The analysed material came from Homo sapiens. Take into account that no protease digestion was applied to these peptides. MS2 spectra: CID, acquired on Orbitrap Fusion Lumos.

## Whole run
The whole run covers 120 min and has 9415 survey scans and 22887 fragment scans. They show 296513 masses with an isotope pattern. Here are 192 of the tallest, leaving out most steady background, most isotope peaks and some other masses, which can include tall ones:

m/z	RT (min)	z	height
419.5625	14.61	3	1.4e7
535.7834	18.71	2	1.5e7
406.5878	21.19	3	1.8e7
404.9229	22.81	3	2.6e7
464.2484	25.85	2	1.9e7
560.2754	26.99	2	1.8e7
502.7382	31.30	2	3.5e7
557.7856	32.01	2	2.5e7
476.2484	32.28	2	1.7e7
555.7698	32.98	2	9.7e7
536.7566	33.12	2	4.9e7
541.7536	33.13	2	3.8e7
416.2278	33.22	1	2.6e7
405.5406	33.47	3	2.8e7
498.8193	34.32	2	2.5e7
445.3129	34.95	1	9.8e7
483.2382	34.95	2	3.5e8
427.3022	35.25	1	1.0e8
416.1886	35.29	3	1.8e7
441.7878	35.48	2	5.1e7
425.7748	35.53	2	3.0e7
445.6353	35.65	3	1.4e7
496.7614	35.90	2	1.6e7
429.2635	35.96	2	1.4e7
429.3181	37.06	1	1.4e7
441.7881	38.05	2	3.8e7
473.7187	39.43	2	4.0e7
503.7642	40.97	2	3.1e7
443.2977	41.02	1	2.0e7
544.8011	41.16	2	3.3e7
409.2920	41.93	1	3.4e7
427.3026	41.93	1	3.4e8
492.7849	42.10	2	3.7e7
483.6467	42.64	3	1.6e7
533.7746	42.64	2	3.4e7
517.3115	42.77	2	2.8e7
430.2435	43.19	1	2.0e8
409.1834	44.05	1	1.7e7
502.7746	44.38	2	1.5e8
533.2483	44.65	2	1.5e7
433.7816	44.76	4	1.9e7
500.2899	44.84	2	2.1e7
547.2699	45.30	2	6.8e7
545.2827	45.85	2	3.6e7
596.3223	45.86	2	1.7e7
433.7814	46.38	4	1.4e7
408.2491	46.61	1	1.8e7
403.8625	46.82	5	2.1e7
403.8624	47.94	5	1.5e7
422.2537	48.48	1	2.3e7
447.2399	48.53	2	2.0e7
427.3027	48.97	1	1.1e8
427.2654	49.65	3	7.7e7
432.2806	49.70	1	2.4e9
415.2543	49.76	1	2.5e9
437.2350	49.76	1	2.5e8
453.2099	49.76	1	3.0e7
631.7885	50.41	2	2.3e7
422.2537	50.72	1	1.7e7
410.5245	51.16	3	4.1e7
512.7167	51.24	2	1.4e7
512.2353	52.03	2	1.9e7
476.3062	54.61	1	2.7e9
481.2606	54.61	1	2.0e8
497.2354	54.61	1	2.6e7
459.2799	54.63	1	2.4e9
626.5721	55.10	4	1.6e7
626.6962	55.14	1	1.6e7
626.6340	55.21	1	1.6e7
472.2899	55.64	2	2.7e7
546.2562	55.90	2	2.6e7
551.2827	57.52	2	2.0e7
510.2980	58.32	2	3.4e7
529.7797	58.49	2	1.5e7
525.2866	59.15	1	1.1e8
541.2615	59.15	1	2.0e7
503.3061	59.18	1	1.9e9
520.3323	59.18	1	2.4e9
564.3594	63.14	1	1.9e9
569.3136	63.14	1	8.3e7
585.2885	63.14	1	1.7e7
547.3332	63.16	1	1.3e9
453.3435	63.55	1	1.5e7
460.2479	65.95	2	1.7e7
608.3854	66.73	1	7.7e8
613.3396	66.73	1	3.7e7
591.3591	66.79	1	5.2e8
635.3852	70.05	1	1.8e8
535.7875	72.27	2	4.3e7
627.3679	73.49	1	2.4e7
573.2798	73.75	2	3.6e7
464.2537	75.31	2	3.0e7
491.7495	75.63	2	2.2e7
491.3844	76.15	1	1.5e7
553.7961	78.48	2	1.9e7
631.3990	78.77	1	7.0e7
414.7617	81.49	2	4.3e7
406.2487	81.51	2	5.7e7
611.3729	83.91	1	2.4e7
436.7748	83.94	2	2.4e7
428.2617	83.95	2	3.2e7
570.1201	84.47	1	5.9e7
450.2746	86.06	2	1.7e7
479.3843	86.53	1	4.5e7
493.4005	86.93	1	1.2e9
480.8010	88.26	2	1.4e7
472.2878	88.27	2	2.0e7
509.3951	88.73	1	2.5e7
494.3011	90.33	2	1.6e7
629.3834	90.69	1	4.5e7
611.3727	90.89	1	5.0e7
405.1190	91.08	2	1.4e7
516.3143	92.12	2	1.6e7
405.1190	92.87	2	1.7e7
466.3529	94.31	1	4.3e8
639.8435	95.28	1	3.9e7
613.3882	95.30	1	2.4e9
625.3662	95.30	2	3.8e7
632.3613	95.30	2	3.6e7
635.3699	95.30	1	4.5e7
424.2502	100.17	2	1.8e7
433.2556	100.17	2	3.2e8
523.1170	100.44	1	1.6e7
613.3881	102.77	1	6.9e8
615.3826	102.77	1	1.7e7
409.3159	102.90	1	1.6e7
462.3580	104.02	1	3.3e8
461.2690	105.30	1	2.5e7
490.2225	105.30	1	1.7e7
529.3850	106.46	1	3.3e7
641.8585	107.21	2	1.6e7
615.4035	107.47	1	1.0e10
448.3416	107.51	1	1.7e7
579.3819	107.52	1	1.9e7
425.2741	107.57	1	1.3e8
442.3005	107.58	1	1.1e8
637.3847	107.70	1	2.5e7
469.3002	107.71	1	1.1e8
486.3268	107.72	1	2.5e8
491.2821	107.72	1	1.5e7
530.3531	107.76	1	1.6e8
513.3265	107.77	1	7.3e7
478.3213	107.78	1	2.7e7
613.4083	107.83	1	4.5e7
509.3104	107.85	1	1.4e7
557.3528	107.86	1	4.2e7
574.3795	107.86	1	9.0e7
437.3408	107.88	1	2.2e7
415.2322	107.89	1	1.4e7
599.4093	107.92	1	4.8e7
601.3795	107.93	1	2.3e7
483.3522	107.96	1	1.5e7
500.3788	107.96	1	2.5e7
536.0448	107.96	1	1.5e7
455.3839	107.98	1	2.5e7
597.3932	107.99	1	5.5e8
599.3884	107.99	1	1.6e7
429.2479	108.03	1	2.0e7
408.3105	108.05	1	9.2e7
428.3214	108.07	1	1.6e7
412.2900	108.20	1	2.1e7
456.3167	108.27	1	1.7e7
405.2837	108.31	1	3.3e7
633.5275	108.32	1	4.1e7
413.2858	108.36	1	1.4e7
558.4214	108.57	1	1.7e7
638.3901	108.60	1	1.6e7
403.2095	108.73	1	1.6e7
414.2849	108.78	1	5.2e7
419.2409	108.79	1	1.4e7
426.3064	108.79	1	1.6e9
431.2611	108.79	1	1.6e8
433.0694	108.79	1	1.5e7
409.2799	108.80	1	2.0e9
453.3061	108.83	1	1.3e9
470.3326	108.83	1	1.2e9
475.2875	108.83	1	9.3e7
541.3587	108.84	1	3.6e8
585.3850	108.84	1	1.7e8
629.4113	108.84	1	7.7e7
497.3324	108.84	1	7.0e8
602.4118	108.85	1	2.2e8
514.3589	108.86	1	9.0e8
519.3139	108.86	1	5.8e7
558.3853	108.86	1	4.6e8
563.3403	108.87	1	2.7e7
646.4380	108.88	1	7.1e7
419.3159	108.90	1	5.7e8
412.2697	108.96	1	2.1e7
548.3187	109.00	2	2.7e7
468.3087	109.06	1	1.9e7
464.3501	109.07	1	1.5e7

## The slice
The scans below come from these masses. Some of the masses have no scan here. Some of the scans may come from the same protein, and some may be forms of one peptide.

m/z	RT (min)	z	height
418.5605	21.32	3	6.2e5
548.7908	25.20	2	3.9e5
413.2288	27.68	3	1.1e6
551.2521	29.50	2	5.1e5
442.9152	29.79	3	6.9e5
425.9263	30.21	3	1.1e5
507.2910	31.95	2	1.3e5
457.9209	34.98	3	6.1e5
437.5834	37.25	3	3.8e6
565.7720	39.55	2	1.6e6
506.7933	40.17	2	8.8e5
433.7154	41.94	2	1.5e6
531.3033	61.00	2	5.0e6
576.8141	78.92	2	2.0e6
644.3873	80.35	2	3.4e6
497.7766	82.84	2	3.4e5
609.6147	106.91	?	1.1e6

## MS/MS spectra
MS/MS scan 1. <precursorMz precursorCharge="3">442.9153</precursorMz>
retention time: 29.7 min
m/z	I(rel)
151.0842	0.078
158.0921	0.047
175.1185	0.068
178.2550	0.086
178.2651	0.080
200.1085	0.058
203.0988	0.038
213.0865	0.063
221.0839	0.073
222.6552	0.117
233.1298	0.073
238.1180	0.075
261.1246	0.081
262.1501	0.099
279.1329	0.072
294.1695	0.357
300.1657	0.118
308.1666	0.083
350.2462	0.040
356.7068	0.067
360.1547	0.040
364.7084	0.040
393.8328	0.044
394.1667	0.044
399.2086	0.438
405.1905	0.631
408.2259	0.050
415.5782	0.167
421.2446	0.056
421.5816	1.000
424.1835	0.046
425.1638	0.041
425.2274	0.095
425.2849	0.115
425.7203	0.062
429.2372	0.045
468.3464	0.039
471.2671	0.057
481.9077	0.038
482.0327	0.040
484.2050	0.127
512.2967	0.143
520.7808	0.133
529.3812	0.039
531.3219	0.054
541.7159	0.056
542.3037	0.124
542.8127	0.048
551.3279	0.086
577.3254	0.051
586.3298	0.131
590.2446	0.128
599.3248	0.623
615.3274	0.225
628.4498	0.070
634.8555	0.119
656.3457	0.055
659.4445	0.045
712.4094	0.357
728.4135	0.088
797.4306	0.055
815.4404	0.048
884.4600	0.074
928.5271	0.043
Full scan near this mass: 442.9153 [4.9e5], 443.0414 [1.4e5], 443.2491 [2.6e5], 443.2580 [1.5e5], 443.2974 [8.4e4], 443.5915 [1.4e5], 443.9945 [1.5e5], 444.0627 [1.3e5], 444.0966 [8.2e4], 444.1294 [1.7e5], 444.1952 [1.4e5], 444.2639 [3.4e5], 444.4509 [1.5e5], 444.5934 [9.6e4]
Annotated peaks: y1 (175.1185); y2 (262.1501); y3 (399.2086); y3^2 (200.1085); y4 (512.2967); y5 (599.3248); y5^2 (300.1657); y6 (712.4094); y6^2 (356.7068); b3 (405.1905); b3^2 (203.0988); b5 (615.3274); b5^2 (308.1666); b6 (728.4135); b6^2 (364.7084); b7 (815.4404); b7^2 (408.2259); b8 (928.5271); y1-NH3 (158.0921); b5-CH4SO (551.3279); b7-H2O (797.4306); parent-CH4SO^3 (421.5816)
Candidate: RTM[+15.9949]PLLSLHSR
Confidence in the match: 99%
Alternative assignments: none found

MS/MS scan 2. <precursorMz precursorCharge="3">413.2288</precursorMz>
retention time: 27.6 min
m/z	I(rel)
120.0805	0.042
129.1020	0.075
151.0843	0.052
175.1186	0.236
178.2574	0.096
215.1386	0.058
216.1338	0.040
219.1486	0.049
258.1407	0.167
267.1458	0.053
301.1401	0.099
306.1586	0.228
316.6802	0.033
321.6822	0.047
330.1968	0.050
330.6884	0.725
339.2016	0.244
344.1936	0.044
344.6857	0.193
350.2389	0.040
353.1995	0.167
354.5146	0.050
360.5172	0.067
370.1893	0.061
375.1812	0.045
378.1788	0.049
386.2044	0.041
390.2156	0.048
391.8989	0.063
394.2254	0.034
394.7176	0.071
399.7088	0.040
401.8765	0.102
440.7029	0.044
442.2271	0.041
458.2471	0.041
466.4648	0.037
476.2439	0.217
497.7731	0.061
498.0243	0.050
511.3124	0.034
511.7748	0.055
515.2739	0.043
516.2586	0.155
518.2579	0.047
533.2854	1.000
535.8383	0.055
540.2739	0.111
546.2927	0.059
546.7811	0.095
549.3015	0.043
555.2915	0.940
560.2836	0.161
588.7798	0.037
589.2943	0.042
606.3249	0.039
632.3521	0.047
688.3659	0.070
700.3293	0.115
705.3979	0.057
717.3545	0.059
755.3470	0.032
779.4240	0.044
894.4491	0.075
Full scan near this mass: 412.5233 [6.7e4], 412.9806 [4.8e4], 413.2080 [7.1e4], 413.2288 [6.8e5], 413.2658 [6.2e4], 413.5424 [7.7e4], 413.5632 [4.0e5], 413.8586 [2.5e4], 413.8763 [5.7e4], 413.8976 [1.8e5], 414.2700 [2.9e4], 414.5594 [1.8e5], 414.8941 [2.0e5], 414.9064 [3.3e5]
Annotated peaks: y1 (175.1186); y2 (306.1586); y4 (533.2854); y4^2 (267.1458); y5 (632.3521); y5^2 (316.6802); y6 (779.4240); y6^2 (390.2156); y7 (894.4491); y8^2 (511.7748); y9^2 (555.2915); b2 (216.1338); b5 (606.3249); b6 (705.3979); b6^2 (353.1995); y4-H2O (515.2739); y4-NH3 (516.2586); y9-NH3^2 (546.7811); b4-NH3 (442.2271); b5-NH3 (589.2943); b6-NH3 (688.3659); b6-H2O^2 (344.1936); b6-NH3^2 (344.6857); b8-NH3^2 (458.2471); imm. F (120.0805)
Candidate: KSKDFVQVMR
Confidence in the match: 99%
Alternative assignments: none found

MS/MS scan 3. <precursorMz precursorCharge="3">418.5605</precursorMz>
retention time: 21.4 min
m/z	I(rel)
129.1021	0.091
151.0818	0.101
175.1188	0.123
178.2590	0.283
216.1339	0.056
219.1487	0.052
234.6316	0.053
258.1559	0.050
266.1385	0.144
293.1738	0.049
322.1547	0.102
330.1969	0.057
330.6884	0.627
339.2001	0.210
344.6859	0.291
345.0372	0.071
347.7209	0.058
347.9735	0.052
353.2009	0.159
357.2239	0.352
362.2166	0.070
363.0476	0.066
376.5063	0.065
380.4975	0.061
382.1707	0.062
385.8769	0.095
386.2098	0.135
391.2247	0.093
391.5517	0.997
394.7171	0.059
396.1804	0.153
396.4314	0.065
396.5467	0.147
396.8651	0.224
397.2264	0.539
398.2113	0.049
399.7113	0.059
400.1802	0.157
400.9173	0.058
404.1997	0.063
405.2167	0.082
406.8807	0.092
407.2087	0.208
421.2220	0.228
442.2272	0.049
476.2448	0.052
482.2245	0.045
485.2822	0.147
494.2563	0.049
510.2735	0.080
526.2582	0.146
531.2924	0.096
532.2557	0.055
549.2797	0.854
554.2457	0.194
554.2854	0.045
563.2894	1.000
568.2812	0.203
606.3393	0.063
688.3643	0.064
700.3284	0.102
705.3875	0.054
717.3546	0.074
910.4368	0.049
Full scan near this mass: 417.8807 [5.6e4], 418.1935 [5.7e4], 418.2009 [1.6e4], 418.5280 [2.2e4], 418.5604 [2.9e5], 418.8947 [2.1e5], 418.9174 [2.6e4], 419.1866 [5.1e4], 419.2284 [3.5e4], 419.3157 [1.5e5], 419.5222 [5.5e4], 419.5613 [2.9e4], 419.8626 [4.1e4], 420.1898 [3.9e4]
Relative to scan 2, this peptide measures about 16.00 Da heavier. The peaks in common include that scan's b2, b6, b6^2 and y1. Shifted by that mass, divided by the ion's charge: scan 2's y2 to 322.1547, y4 to 549.2797, y6^2 to 398.2113, y7 to 910.4368, y9^2 to 563.2894.
Annotated peaks: y1 (175.1188); y2 (322.1547); y3 (421.2220); y4 (549.2797); y6^2 (398.2113); y7 (910.4368); y9^2 (563.2894); b2 (216.1339); b6 (705.3875); b6^2 (353.2009); y2-CH4SO (258.1559); y3-CH4SO (357.2239); y3-NH3 (404.1997); y4-CH4SO (485.2822); y4-NH3 (532.2557); y9-CH4SO^2 (531.2924); y9-H2O^2 (554.2854); b4-NH3 (442.2272); b6-NH3 (688.3643); b6-NH3^2 (344.6859); parent-CH4SO^3 (397.2264)
Candidate: KSKDFVQVM[+15.9949]R
Confidence in the match: 99%
Alternative assignments: none found

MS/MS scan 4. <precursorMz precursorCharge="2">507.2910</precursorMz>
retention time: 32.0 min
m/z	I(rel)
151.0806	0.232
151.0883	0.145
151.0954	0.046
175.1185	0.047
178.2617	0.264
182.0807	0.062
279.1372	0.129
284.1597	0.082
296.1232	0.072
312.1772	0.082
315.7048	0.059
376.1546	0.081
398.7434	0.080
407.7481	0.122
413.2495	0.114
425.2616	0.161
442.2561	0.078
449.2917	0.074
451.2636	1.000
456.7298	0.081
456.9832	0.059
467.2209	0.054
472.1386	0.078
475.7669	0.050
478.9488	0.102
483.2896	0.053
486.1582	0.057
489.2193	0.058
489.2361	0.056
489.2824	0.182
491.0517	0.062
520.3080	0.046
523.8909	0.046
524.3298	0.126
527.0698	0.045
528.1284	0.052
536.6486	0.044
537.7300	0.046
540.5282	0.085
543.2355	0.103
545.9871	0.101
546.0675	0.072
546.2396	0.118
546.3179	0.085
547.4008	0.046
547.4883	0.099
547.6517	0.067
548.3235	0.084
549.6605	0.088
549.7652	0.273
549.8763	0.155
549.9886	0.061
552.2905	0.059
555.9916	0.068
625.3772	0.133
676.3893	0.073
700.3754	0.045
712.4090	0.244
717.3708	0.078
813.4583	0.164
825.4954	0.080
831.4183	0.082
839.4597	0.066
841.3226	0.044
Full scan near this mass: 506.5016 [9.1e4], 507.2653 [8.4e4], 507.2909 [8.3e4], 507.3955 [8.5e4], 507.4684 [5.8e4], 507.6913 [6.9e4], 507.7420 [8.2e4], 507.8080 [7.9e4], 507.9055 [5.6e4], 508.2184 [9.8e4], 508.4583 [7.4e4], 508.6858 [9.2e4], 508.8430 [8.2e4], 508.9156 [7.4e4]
Annotated peaks: y1 (175.1185); y2 (312.1772); y3 (425.2616); y4 (524.3298); y5 (625.3772); y6 (712.4090); y7 (825.4954); y7^2 (413.2495); b8 (839.4597); b3-H2O (284.1597)
Candidate: STLSTVIHR
Confidence in the match: 99%
Alternative assignments: none found

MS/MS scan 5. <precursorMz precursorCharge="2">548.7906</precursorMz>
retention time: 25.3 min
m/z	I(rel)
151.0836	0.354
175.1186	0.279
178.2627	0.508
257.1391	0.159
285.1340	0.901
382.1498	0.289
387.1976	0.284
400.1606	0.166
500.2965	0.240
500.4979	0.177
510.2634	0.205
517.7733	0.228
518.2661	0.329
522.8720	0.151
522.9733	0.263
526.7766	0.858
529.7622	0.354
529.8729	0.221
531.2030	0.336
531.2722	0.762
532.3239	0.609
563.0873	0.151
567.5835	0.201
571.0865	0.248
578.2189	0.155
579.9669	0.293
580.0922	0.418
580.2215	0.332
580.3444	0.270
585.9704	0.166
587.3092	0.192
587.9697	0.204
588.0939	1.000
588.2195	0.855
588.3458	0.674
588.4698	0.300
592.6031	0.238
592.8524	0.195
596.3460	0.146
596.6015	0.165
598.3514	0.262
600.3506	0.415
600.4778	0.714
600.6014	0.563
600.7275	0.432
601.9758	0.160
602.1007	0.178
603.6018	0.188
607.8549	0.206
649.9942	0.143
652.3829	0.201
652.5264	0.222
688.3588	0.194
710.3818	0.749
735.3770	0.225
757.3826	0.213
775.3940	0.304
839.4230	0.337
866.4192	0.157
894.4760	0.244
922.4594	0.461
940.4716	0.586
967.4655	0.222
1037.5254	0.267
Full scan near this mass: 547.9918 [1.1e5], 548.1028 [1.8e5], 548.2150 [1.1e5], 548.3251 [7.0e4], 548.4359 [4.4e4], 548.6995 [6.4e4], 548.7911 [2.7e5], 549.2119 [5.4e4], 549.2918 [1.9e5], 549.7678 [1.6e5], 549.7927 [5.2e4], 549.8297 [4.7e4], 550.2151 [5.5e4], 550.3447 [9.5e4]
Annotated peaks: y1 (175.1186); y4 (510.2634); y6 (710.3818); y7 (839.4230); y8 (940.4716); b3 (387.1976); b5 (587.3092); b6 (688.3588); b7 (775.3940); b8 (922.4594); b7-H2O (757.3826)
Candidate: RTETVTSFR
Confidence in the match: 99%
Alternative assignments: none found

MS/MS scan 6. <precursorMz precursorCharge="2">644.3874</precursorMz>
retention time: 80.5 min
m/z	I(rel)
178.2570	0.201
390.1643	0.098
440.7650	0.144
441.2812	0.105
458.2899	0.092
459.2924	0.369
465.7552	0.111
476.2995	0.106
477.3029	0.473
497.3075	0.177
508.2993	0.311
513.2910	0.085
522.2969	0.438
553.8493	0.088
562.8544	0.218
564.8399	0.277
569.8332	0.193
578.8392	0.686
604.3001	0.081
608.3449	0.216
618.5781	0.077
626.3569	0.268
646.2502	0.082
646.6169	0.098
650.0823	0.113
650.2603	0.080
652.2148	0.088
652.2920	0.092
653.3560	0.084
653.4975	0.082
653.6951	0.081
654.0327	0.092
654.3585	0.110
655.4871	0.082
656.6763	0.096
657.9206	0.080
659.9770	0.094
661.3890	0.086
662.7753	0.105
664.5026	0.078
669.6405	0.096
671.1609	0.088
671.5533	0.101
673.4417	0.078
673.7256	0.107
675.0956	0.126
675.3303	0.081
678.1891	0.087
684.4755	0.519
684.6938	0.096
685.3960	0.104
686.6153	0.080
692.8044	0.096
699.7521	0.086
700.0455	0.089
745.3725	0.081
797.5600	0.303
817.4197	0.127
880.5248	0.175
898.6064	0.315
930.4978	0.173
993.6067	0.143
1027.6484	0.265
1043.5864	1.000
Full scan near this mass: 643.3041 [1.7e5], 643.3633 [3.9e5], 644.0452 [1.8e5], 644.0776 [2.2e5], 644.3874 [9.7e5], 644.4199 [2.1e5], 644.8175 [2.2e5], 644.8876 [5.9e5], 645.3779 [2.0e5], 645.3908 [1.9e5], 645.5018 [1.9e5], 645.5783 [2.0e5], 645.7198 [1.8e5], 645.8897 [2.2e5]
Annotated peaks: y6 (684.4755); y7 (797.5600); y8 (898.6064); y9 (1027.6484); y10^2 (562.8544); b3 (390.1643); b5 (604.3001); b7 (817.4197); b8 (930.4978); b8^2 (465.7552); b9 (1043.5864); b9^2 (522.2969); b10^2 (578.8392); y10-H2O^2 (553.8493); b9-H2O^2 (513.2910); b10-H2O^2 (569.8332); internal-PETLGR (654.3585)
Candidate: YPETLGRLLIL
Confidence in the match: 99%
Alternative assignments: none found

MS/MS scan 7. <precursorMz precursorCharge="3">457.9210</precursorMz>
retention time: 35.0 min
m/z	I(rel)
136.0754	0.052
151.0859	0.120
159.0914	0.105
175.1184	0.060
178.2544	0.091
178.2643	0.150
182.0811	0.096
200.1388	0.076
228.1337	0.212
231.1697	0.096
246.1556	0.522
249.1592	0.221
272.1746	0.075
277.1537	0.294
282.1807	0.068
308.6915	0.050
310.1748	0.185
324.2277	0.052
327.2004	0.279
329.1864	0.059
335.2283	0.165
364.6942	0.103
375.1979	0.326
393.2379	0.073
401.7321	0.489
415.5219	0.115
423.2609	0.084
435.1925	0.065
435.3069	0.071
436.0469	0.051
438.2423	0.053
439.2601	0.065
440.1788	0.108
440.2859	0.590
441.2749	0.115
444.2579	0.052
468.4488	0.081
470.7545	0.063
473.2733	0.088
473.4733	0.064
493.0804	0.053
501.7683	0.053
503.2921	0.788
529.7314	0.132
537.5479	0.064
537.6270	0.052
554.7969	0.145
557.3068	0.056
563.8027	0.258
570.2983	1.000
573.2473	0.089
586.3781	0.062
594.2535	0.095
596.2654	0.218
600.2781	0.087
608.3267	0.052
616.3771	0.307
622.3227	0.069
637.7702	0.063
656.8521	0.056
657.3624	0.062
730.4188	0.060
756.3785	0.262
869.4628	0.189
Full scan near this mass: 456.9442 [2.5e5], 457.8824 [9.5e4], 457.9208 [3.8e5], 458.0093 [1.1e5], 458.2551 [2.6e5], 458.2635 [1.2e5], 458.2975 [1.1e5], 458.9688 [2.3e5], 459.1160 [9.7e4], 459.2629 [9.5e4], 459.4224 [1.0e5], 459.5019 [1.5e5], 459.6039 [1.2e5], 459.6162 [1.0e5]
Annotated peaks: y1 (175.1184); y2 (246.1556); y3 (375.1979); y4 (503.2921); y5 (616.3771); y5^2 (308.6915); y6^2 (401.7321); y10^2 (608.3267); b5 (570.2983); b6 (756.3785); b7 (869.4628); b9^2 (563.8027); b4-NH3 (438.2423); b9-H2O^2 (554.7969); internal-WLKE (557.3068); imm. W (159.0914)
Candidate: RVAQDWLKEAR
Confidence in the match: 99%
Alternative assignments: none found

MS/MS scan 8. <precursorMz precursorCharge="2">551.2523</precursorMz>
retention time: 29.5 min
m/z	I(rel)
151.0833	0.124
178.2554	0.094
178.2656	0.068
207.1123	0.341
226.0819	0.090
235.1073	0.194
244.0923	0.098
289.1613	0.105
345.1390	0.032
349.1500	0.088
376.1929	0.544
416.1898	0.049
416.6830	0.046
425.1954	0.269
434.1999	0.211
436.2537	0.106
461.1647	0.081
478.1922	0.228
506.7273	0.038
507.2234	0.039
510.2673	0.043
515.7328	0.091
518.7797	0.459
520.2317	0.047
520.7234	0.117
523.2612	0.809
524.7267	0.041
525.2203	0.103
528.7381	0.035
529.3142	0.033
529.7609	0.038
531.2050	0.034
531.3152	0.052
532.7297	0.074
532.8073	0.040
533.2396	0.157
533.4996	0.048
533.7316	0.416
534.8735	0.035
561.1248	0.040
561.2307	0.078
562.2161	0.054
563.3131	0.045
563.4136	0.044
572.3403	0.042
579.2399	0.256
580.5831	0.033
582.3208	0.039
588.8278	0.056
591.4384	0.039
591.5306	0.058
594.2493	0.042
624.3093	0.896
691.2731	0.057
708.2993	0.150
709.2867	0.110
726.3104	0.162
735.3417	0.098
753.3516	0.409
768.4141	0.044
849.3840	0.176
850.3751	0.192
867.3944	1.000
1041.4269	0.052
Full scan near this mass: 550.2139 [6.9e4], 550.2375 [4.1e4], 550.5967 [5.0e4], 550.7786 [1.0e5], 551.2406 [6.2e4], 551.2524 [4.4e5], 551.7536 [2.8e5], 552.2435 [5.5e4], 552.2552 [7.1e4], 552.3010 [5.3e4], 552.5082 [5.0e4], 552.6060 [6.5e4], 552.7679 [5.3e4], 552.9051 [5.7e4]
Annotated peaks: y2 (289.1613); y3 (376.1929); y4 (523.2612); y5 (624.3093); y6 (753.3516); y7 (867.3944); y7^2 (434.1999); y8^2 (515.7328); b2 (235.1073); b3 (349.1500); b4 (478.1922); b5 (579.2399); b6 (726.3104); y6-H2O (735.3417); y7-H2O (849.3840); y7-NH3 (850.3751); y7-H2O^2 (425.1954); y8-H2O^2 (506.7273); y8-NH3^2 (507.2234); b4-NH3 (461.1647); b5-H2O (561.2307); b5-NH3 (562.2161); b6-H2O (708.2993); b6-NH3 (709.2867); a2 (207.1123); internal-NE-H2O (226.0819); internal-NE (244.0923); internal-NET (345.1390)
Candidate: AYNETFSNR
Confidence in the match: 99%
Alternative assignments: none found

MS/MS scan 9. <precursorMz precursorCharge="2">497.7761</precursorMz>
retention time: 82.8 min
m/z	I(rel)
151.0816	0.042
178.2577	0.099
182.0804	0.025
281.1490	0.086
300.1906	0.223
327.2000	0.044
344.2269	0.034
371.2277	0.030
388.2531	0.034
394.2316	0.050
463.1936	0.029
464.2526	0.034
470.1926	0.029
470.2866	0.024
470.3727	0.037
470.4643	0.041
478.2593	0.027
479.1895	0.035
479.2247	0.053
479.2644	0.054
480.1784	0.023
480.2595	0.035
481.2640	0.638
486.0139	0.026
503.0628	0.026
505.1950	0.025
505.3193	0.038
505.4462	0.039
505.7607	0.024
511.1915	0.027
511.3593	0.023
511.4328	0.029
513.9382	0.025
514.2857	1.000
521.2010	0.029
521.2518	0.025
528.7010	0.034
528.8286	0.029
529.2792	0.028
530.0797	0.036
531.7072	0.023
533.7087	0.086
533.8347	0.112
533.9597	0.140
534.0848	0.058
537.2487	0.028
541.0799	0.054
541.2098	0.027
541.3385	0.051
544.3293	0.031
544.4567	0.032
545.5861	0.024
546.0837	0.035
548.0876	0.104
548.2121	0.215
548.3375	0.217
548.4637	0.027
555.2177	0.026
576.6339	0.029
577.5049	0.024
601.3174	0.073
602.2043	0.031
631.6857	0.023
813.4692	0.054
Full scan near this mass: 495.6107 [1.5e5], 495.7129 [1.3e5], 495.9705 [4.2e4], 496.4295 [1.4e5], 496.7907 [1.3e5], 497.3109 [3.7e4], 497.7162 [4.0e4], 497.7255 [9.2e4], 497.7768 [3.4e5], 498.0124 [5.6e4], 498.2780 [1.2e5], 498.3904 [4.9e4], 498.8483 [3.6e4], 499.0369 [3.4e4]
Annotated peaks: y1 (182.0804); y2 (281.1490); y3 (394.2316); y4 (481.2640); b5 (514.2857); b6 (601.3174); b8 (813.4692); internal-SLV (300.1906)
Candidate: GTELLSLVY
Confidence in the match: 95%
Alternative assignments: none found

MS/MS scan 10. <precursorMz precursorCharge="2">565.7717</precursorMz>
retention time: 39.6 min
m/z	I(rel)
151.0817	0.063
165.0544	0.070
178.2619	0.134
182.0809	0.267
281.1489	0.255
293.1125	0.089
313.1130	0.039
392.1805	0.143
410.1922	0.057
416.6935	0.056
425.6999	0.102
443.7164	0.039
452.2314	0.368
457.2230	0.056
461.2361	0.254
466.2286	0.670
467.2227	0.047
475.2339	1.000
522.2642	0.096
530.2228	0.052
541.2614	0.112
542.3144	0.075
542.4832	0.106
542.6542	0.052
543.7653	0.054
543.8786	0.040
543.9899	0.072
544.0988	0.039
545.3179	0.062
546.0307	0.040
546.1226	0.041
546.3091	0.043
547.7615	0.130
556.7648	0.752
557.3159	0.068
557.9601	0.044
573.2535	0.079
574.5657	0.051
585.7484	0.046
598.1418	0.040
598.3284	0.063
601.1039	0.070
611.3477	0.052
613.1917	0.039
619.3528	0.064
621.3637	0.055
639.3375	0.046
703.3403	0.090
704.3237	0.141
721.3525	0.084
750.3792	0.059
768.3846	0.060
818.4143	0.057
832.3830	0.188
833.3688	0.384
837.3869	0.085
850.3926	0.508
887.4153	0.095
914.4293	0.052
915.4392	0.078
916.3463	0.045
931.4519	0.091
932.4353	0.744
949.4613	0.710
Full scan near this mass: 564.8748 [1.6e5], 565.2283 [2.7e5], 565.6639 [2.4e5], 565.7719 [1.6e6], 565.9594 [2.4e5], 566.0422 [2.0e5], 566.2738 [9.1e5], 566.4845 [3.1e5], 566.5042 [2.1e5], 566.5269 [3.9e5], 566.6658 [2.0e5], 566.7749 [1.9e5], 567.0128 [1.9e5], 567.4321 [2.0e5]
Annotated peaks: y1 (182.0809); y2 (281.1489); y3 (410.1922); y4 (573.2535); y7 (915.4392); b6 (721.3525); b7 (850.3926); b7^2 (425.6999); b8 (949.4613); b8^2 (475.2339); y3-H2O (392.1805); b3-H2O (313.1130); b5-NH3 (541.2614); b6-H2O (703.3403); b6-NH3 (704.3237); b7-H2O (832.3830); b7-NH3 (833.3688); b7-H2O^2 (416.6935); b8-H2O (931.4519); b8-NH3 (932.4353); b8-H2O^2 (466.2286); parent-H2O^2 (556.7648); internal-YE (293.1125)
Candidate: QSDKVYEVY
Confidence in the match: 99%
Alternative assignments: none found

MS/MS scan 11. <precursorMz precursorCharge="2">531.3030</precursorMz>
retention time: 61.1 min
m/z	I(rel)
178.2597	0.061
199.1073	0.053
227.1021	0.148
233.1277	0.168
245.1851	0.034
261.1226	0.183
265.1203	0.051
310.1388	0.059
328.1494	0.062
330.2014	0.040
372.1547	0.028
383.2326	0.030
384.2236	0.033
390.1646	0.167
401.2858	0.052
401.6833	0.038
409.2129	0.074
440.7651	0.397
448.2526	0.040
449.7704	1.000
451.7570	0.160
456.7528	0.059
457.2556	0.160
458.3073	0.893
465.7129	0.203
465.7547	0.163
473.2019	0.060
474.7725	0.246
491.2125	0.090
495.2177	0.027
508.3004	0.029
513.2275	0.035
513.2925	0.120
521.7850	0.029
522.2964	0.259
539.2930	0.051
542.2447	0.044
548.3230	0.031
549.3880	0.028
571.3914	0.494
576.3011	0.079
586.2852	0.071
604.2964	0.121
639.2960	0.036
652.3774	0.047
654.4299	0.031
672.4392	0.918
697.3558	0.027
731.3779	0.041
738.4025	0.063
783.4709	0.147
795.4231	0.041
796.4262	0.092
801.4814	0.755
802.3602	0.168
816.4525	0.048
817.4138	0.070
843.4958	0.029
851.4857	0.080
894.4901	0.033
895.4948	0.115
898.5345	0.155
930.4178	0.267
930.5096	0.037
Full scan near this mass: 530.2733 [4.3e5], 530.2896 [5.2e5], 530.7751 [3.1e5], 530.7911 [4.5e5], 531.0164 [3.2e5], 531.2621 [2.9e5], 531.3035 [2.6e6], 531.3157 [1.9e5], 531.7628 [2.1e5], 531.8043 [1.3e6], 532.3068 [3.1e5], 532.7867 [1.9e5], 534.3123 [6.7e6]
Compared with scan 6, this peptide measures about 226.17 Da lighter. Recurring here: scan 6's b3, b5, b7, b8 and b8^2. Moved by the same mass, divided by the ion's charge: scan 6's b9^2 to 409.2129 (b7^2 here), y6 to 458.3073 (y4 here), y7 to 571.3914 (y5 here), y8 to 672.4392 (y6 here), y9 to 801.4814 (y7 here).
Annotated peaks: y2 (245.1851); y3 (401.2858); y4 (458.3073); y5 (571.3914); y6 (672.4392); y7 (801.4814); y8 (898.5345); y8^2 (449.7704); b2 (261.1226); b3 (390.1646); b4 (491.2125); b5 (604.2964); b7 (817.4138); b7^2 (409.2129); b8 (930.5096); b8^2 (465.7547); y6-H2O (654.4299); y7-H2O (783.4709); y8-H2O^2 (440.7651); b3-H2O (372.1547); b4-H2O (473.2019); b5-H2O (586.2852); b8-H2O^2 (456.7528); a2 (233.1277); a5 (576.3011); parent-H2O^2 (522.2964); internal-PE-CO (199.1073); internal-PE (227.1021); internal-PET-H2O (310.1388); internal-PET (328.1494)
Candidate: YPETLGRLL
Confidence in the match: 99%
Alternative assignments: none found

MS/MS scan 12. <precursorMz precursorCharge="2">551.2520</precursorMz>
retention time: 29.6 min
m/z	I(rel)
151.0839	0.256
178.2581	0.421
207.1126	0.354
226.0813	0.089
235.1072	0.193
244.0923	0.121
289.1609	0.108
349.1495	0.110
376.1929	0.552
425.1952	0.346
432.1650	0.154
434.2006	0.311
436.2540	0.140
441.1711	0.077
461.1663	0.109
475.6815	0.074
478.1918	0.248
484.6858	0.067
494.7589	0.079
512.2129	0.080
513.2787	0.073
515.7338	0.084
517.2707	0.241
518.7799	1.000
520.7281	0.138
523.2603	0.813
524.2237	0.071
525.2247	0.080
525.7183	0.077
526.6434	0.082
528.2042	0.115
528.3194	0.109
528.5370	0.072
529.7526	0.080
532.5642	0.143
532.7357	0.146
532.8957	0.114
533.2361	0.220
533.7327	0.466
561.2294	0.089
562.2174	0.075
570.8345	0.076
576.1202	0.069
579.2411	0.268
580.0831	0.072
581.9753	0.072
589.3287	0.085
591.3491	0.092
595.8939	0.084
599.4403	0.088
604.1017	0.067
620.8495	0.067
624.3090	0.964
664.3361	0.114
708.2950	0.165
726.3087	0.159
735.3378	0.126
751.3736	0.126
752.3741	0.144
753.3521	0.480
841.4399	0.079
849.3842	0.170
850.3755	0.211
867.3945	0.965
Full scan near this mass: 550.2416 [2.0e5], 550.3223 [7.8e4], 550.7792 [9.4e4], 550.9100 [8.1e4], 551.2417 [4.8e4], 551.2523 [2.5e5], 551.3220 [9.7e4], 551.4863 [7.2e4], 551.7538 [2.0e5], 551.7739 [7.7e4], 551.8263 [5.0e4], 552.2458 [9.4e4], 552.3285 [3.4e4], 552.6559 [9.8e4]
The same precursor as scan 8 and at about the same time. Recurring here: scan 8's y2, y3, y4, y5, y6, y7, y7^2 and y8^2.
Annotated peaks: y2 (289.1609); y3 (376.1929); y4 (523.2603); y5 (624.3090); y6 (753.3521); y7 (867.3945); y7^2 (434.2006); y8^2 (515.7338); b2 (235.1072); b3 (349.1495); b4 (478.1918); b5 (579.2411); b6 (726.3087); y6-H2O (735.3378); y7-H2O (849.3842); y7-NH3 (850.3755); y7-H2O^2 (425.1952); b4-NH3 (461.1663); b5-H2O (561.2294); b5-NH3 (562.2174); b6-H2O (708.2950); a2 (207.1126); internal-NE-H2O (226.0813); internal-NE (244.0923)
Candidate: AYNETFSNR
Confidence in the match: 99%
Alternative assignments: none found

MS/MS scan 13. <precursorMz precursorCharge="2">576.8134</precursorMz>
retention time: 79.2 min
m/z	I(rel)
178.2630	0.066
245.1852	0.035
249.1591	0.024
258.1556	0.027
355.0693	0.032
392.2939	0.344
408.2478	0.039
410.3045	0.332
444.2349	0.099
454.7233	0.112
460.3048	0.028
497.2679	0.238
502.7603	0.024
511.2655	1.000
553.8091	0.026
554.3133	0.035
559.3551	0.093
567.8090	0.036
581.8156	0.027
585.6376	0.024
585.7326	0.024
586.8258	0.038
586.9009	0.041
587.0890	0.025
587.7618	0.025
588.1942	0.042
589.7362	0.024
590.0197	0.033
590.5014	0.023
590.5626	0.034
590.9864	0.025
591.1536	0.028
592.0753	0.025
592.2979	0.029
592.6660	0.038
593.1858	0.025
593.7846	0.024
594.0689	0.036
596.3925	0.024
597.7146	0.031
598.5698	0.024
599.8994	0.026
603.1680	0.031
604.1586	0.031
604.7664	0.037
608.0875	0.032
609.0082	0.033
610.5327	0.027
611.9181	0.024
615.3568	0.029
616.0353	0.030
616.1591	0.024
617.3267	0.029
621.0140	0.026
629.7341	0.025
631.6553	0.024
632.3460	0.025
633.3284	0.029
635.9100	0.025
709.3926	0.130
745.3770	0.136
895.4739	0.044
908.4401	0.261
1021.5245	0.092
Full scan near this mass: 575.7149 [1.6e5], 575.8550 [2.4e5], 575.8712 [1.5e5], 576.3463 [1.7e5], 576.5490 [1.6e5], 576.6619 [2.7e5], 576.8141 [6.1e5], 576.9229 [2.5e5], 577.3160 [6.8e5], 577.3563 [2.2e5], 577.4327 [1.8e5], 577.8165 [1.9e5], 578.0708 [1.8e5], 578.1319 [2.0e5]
Annotated peaks: y2 (245.1852); y3 (408.2478); y6 (709.3926); y7 (895.4739); b2 (258.1556); b3 (444.2349); b6 (745.3770); b7 (908.4401); b7^2 (454.7233); b8 (1021.5245); b8^2 (511.2655); parent-H2O^2 (567.8090)
Candidate: TRWPGFYIL
Confidence in the match: 99%
Alternative assignments: none found

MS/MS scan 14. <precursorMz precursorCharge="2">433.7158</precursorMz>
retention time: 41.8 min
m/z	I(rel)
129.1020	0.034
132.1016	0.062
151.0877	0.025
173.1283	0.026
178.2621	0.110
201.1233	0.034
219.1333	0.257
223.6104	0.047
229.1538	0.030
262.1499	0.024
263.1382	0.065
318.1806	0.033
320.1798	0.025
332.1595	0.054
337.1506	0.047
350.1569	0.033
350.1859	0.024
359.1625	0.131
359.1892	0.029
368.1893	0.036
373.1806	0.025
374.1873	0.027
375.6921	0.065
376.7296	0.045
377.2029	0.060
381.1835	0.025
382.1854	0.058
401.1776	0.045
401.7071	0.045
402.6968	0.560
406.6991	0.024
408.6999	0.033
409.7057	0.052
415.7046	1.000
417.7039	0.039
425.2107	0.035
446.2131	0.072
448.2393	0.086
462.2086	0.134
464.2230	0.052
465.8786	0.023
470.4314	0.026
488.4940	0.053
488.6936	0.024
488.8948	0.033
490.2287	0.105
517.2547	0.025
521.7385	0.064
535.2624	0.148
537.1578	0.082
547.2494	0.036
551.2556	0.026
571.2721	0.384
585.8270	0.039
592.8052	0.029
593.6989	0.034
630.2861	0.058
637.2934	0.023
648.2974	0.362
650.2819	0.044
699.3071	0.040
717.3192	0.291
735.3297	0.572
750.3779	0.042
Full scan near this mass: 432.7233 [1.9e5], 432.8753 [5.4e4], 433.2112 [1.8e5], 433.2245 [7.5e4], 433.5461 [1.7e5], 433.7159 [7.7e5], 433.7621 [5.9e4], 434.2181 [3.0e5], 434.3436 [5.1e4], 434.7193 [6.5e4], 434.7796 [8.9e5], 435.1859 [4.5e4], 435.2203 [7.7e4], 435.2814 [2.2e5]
Annotated peaks: y1 (132.1016); y2 (219.1333); y3 (320.1798); y4 (377.2029); y5 (448.2393); b3 (332.1595); b5 (490.2287); b6 (547.2494); b7 (648.2974); b8 (735.3297); y2-H2O (201.1233); y4-H2O (359.1892); b4-H2O (401.1776); b7-H2O (630.2861); b8-H2O (717.3192)
Candidate: YPASAGTSL
Confidence in the match: 98%
Alternative assignments: none found

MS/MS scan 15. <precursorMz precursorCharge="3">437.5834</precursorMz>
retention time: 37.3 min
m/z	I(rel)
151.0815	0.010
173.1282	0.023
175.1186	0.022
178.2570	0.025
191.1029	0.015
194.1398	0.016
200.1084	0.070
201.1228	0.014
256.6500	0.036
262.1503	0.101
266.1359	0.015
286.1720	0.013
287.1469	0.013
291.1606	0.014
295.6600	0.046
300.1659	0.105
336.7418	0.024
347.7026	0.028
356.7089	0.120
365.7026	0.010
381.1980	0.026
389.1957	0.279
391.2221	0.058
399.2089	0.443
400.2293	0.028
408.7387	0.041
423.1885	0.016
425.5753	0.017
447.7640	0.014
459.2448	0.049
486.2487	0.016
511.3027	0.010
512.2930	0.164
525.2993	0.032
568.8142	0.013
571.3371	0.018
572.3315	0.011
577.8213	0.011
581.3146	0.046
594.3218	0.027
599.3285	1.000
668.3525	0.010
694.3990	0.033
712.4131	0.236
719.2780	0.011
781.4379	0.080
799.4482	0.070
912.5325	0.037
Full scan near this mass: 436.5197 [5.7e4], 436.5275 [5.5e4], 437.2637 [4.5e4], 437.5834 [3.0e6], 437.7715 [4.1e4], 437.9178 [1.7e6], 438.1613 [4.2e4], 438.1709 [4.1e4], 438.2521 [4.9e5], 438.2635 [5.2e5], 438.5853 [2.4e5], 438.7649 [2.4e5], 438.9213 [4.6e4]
Compared with scan 1, the neutral mass is about 16.00 Da lighter. Recurring here: that scan's y1, y2, y3, y3^2 and y4. Shifted by that mass, divided by the ion's charge: that scan's b3 to 389.1957, b5 to 599.3285, b5^2 to 300.1659, b6 to 712.4131, b6^2 to 356.7089.
Annotated peaks: y1 (175.1186); y2 (262.1503); y3 (399.2089); y3^2 (200.1084); y4 (512.2930); y4^2 (256.6500); y10^2 (577.8213); b3 (389.1957); b4 (486.2487); b5 (599.3285); b5^2 (300.1659); b6 (712.4131); b6^2 (356.7089); b7 (799.4482); b7^2 (400.2293); b8 (912.5325); b9^2 (525.2993); b10^2 (568.8142); y3-H2O (381.1980); y3-H2O^2 (191.1029); b5-H2O^2 (291.1606); b6-H2O (694.3990); b6-H2O^2 (347.7026); b7-H2O (781.4379); b7-H2O^2 (391.2221); b8-H2O^2 (447.7640); a5 (571.3371); internal-LS-CO (173.1282); internal-LS (201.1228)
Candidate: RTMPLLSLHSR
Confidence in the match: 99%
Alternative assignments: none found

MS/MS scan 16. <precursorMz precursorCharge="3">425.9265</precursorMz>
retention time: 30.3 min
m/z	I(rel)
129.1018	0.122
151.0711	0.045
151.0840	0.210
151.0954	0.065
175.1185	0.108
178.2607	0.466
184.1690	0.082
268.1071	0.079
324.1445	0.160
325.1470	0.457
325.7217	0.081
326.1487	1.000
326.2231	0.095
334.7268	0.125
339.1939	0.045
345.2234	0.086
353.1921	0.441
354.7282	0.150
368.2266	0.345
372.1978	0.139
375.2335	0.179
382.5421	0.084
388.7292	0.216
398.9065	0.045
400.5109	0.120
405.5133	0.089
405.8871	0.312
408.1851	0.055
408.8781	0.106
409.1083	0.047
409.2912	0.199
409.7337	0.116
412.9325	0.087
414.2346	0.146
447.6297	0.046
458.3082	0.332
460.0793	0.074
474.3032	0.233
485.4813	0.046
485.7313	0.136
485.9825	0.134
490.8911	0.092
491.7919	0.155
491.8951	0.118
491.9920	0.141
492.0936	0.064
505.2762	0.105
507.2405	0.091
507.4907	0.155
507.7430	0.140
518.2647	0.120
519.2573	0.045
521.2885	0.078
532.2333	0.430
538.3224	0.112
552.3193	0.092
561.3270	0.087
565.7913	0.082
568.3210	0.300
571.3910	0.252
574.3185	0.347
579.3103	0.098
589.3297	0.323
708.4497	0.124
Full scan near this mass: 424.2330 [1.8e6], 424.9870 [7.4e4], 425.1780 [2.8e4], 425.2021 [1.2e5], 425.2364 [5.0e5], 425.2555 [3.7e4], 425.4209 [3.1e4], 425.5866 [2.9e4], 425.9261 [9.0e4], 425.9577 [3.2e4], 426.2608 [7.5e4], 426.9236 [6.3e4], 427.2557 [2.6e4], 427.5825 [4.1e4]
Annotated peaks: y1 (175.1185); y3 (345.2234); y4 (458.3082); y5 (571.3910); y6 (708.4497); y6^2 (354.7282); b3 (372.1978); b5 (568.3210); b6^2 (353.1921); b7^2 (409.7337)
Candidate: RSQPVHILAVR
Confidence in the match: 99%
Alternative assignments: none found

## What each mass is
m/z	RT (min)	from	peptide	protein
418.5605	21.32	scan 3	KSKDFVQVM[+15.9949]R	PRKDC
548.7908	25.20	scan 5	RTETVTSFR	PRKDC
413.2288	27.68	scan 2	KSKDFVQVMR	PRKDC
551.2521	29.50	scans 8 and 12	AYNETFSNR	SEC14L1
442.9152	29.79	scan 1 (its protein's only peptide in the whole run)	RTM[+15.9949]PLLSLHSR	OAZ1 (rests on one peptide)
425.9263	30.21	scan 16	RSQPVHILAVR	GRB10
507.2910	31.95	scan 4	STLSTVIHR	GRB10
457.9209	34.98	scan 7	RVAQDWLKEAR	IMMT
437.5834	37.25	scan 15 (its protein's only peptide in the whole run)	RTMPLLSLHSR	OAZ1 (rests on one peptide)
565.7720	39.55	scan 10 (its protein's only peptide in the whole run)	QSDKVYEVY	DPY19L4 (rests on one peptide)
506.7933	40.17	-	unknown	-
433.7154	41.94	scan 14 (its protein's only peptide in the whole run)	YPASAGTSL	RHBDD2 (rests on one peptide)
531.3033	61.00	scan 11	YPETLGRLL	SEC14L1 (or a close relative)
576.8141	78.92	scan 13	TRWPGFYIL	SEC14L1
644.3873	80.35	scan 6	YPETLGRLLIL	SEC14L1
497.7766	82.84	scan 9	GTELLSLVY	PRKDC
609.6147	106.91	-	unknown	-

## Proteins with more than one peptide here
- Scans 2, 3, 5 and 9: 3 peptides of DNA-dependent protein kinase catalytic subunit (PRKDC, P78527). These scans cover residues 1480-1488, 2416-2425 and 3864-3872 of its 4128 residues.
- Scans 4 and 16: 2 peptides of Growth factor receptor-bound protein 10 (GRB10, Q13322). These scans cover residues 111-121 and 481-489 of its 594 residues.
- Scans 6, 8, 11, 12 and 13: 4 peptides of SEC14-like protein 1 (SEC14L1, Q92503). These scans cover residues 97-105, 425-435 and 626-634 of its 715 residues. 1 of the peptides could also come from a close relative.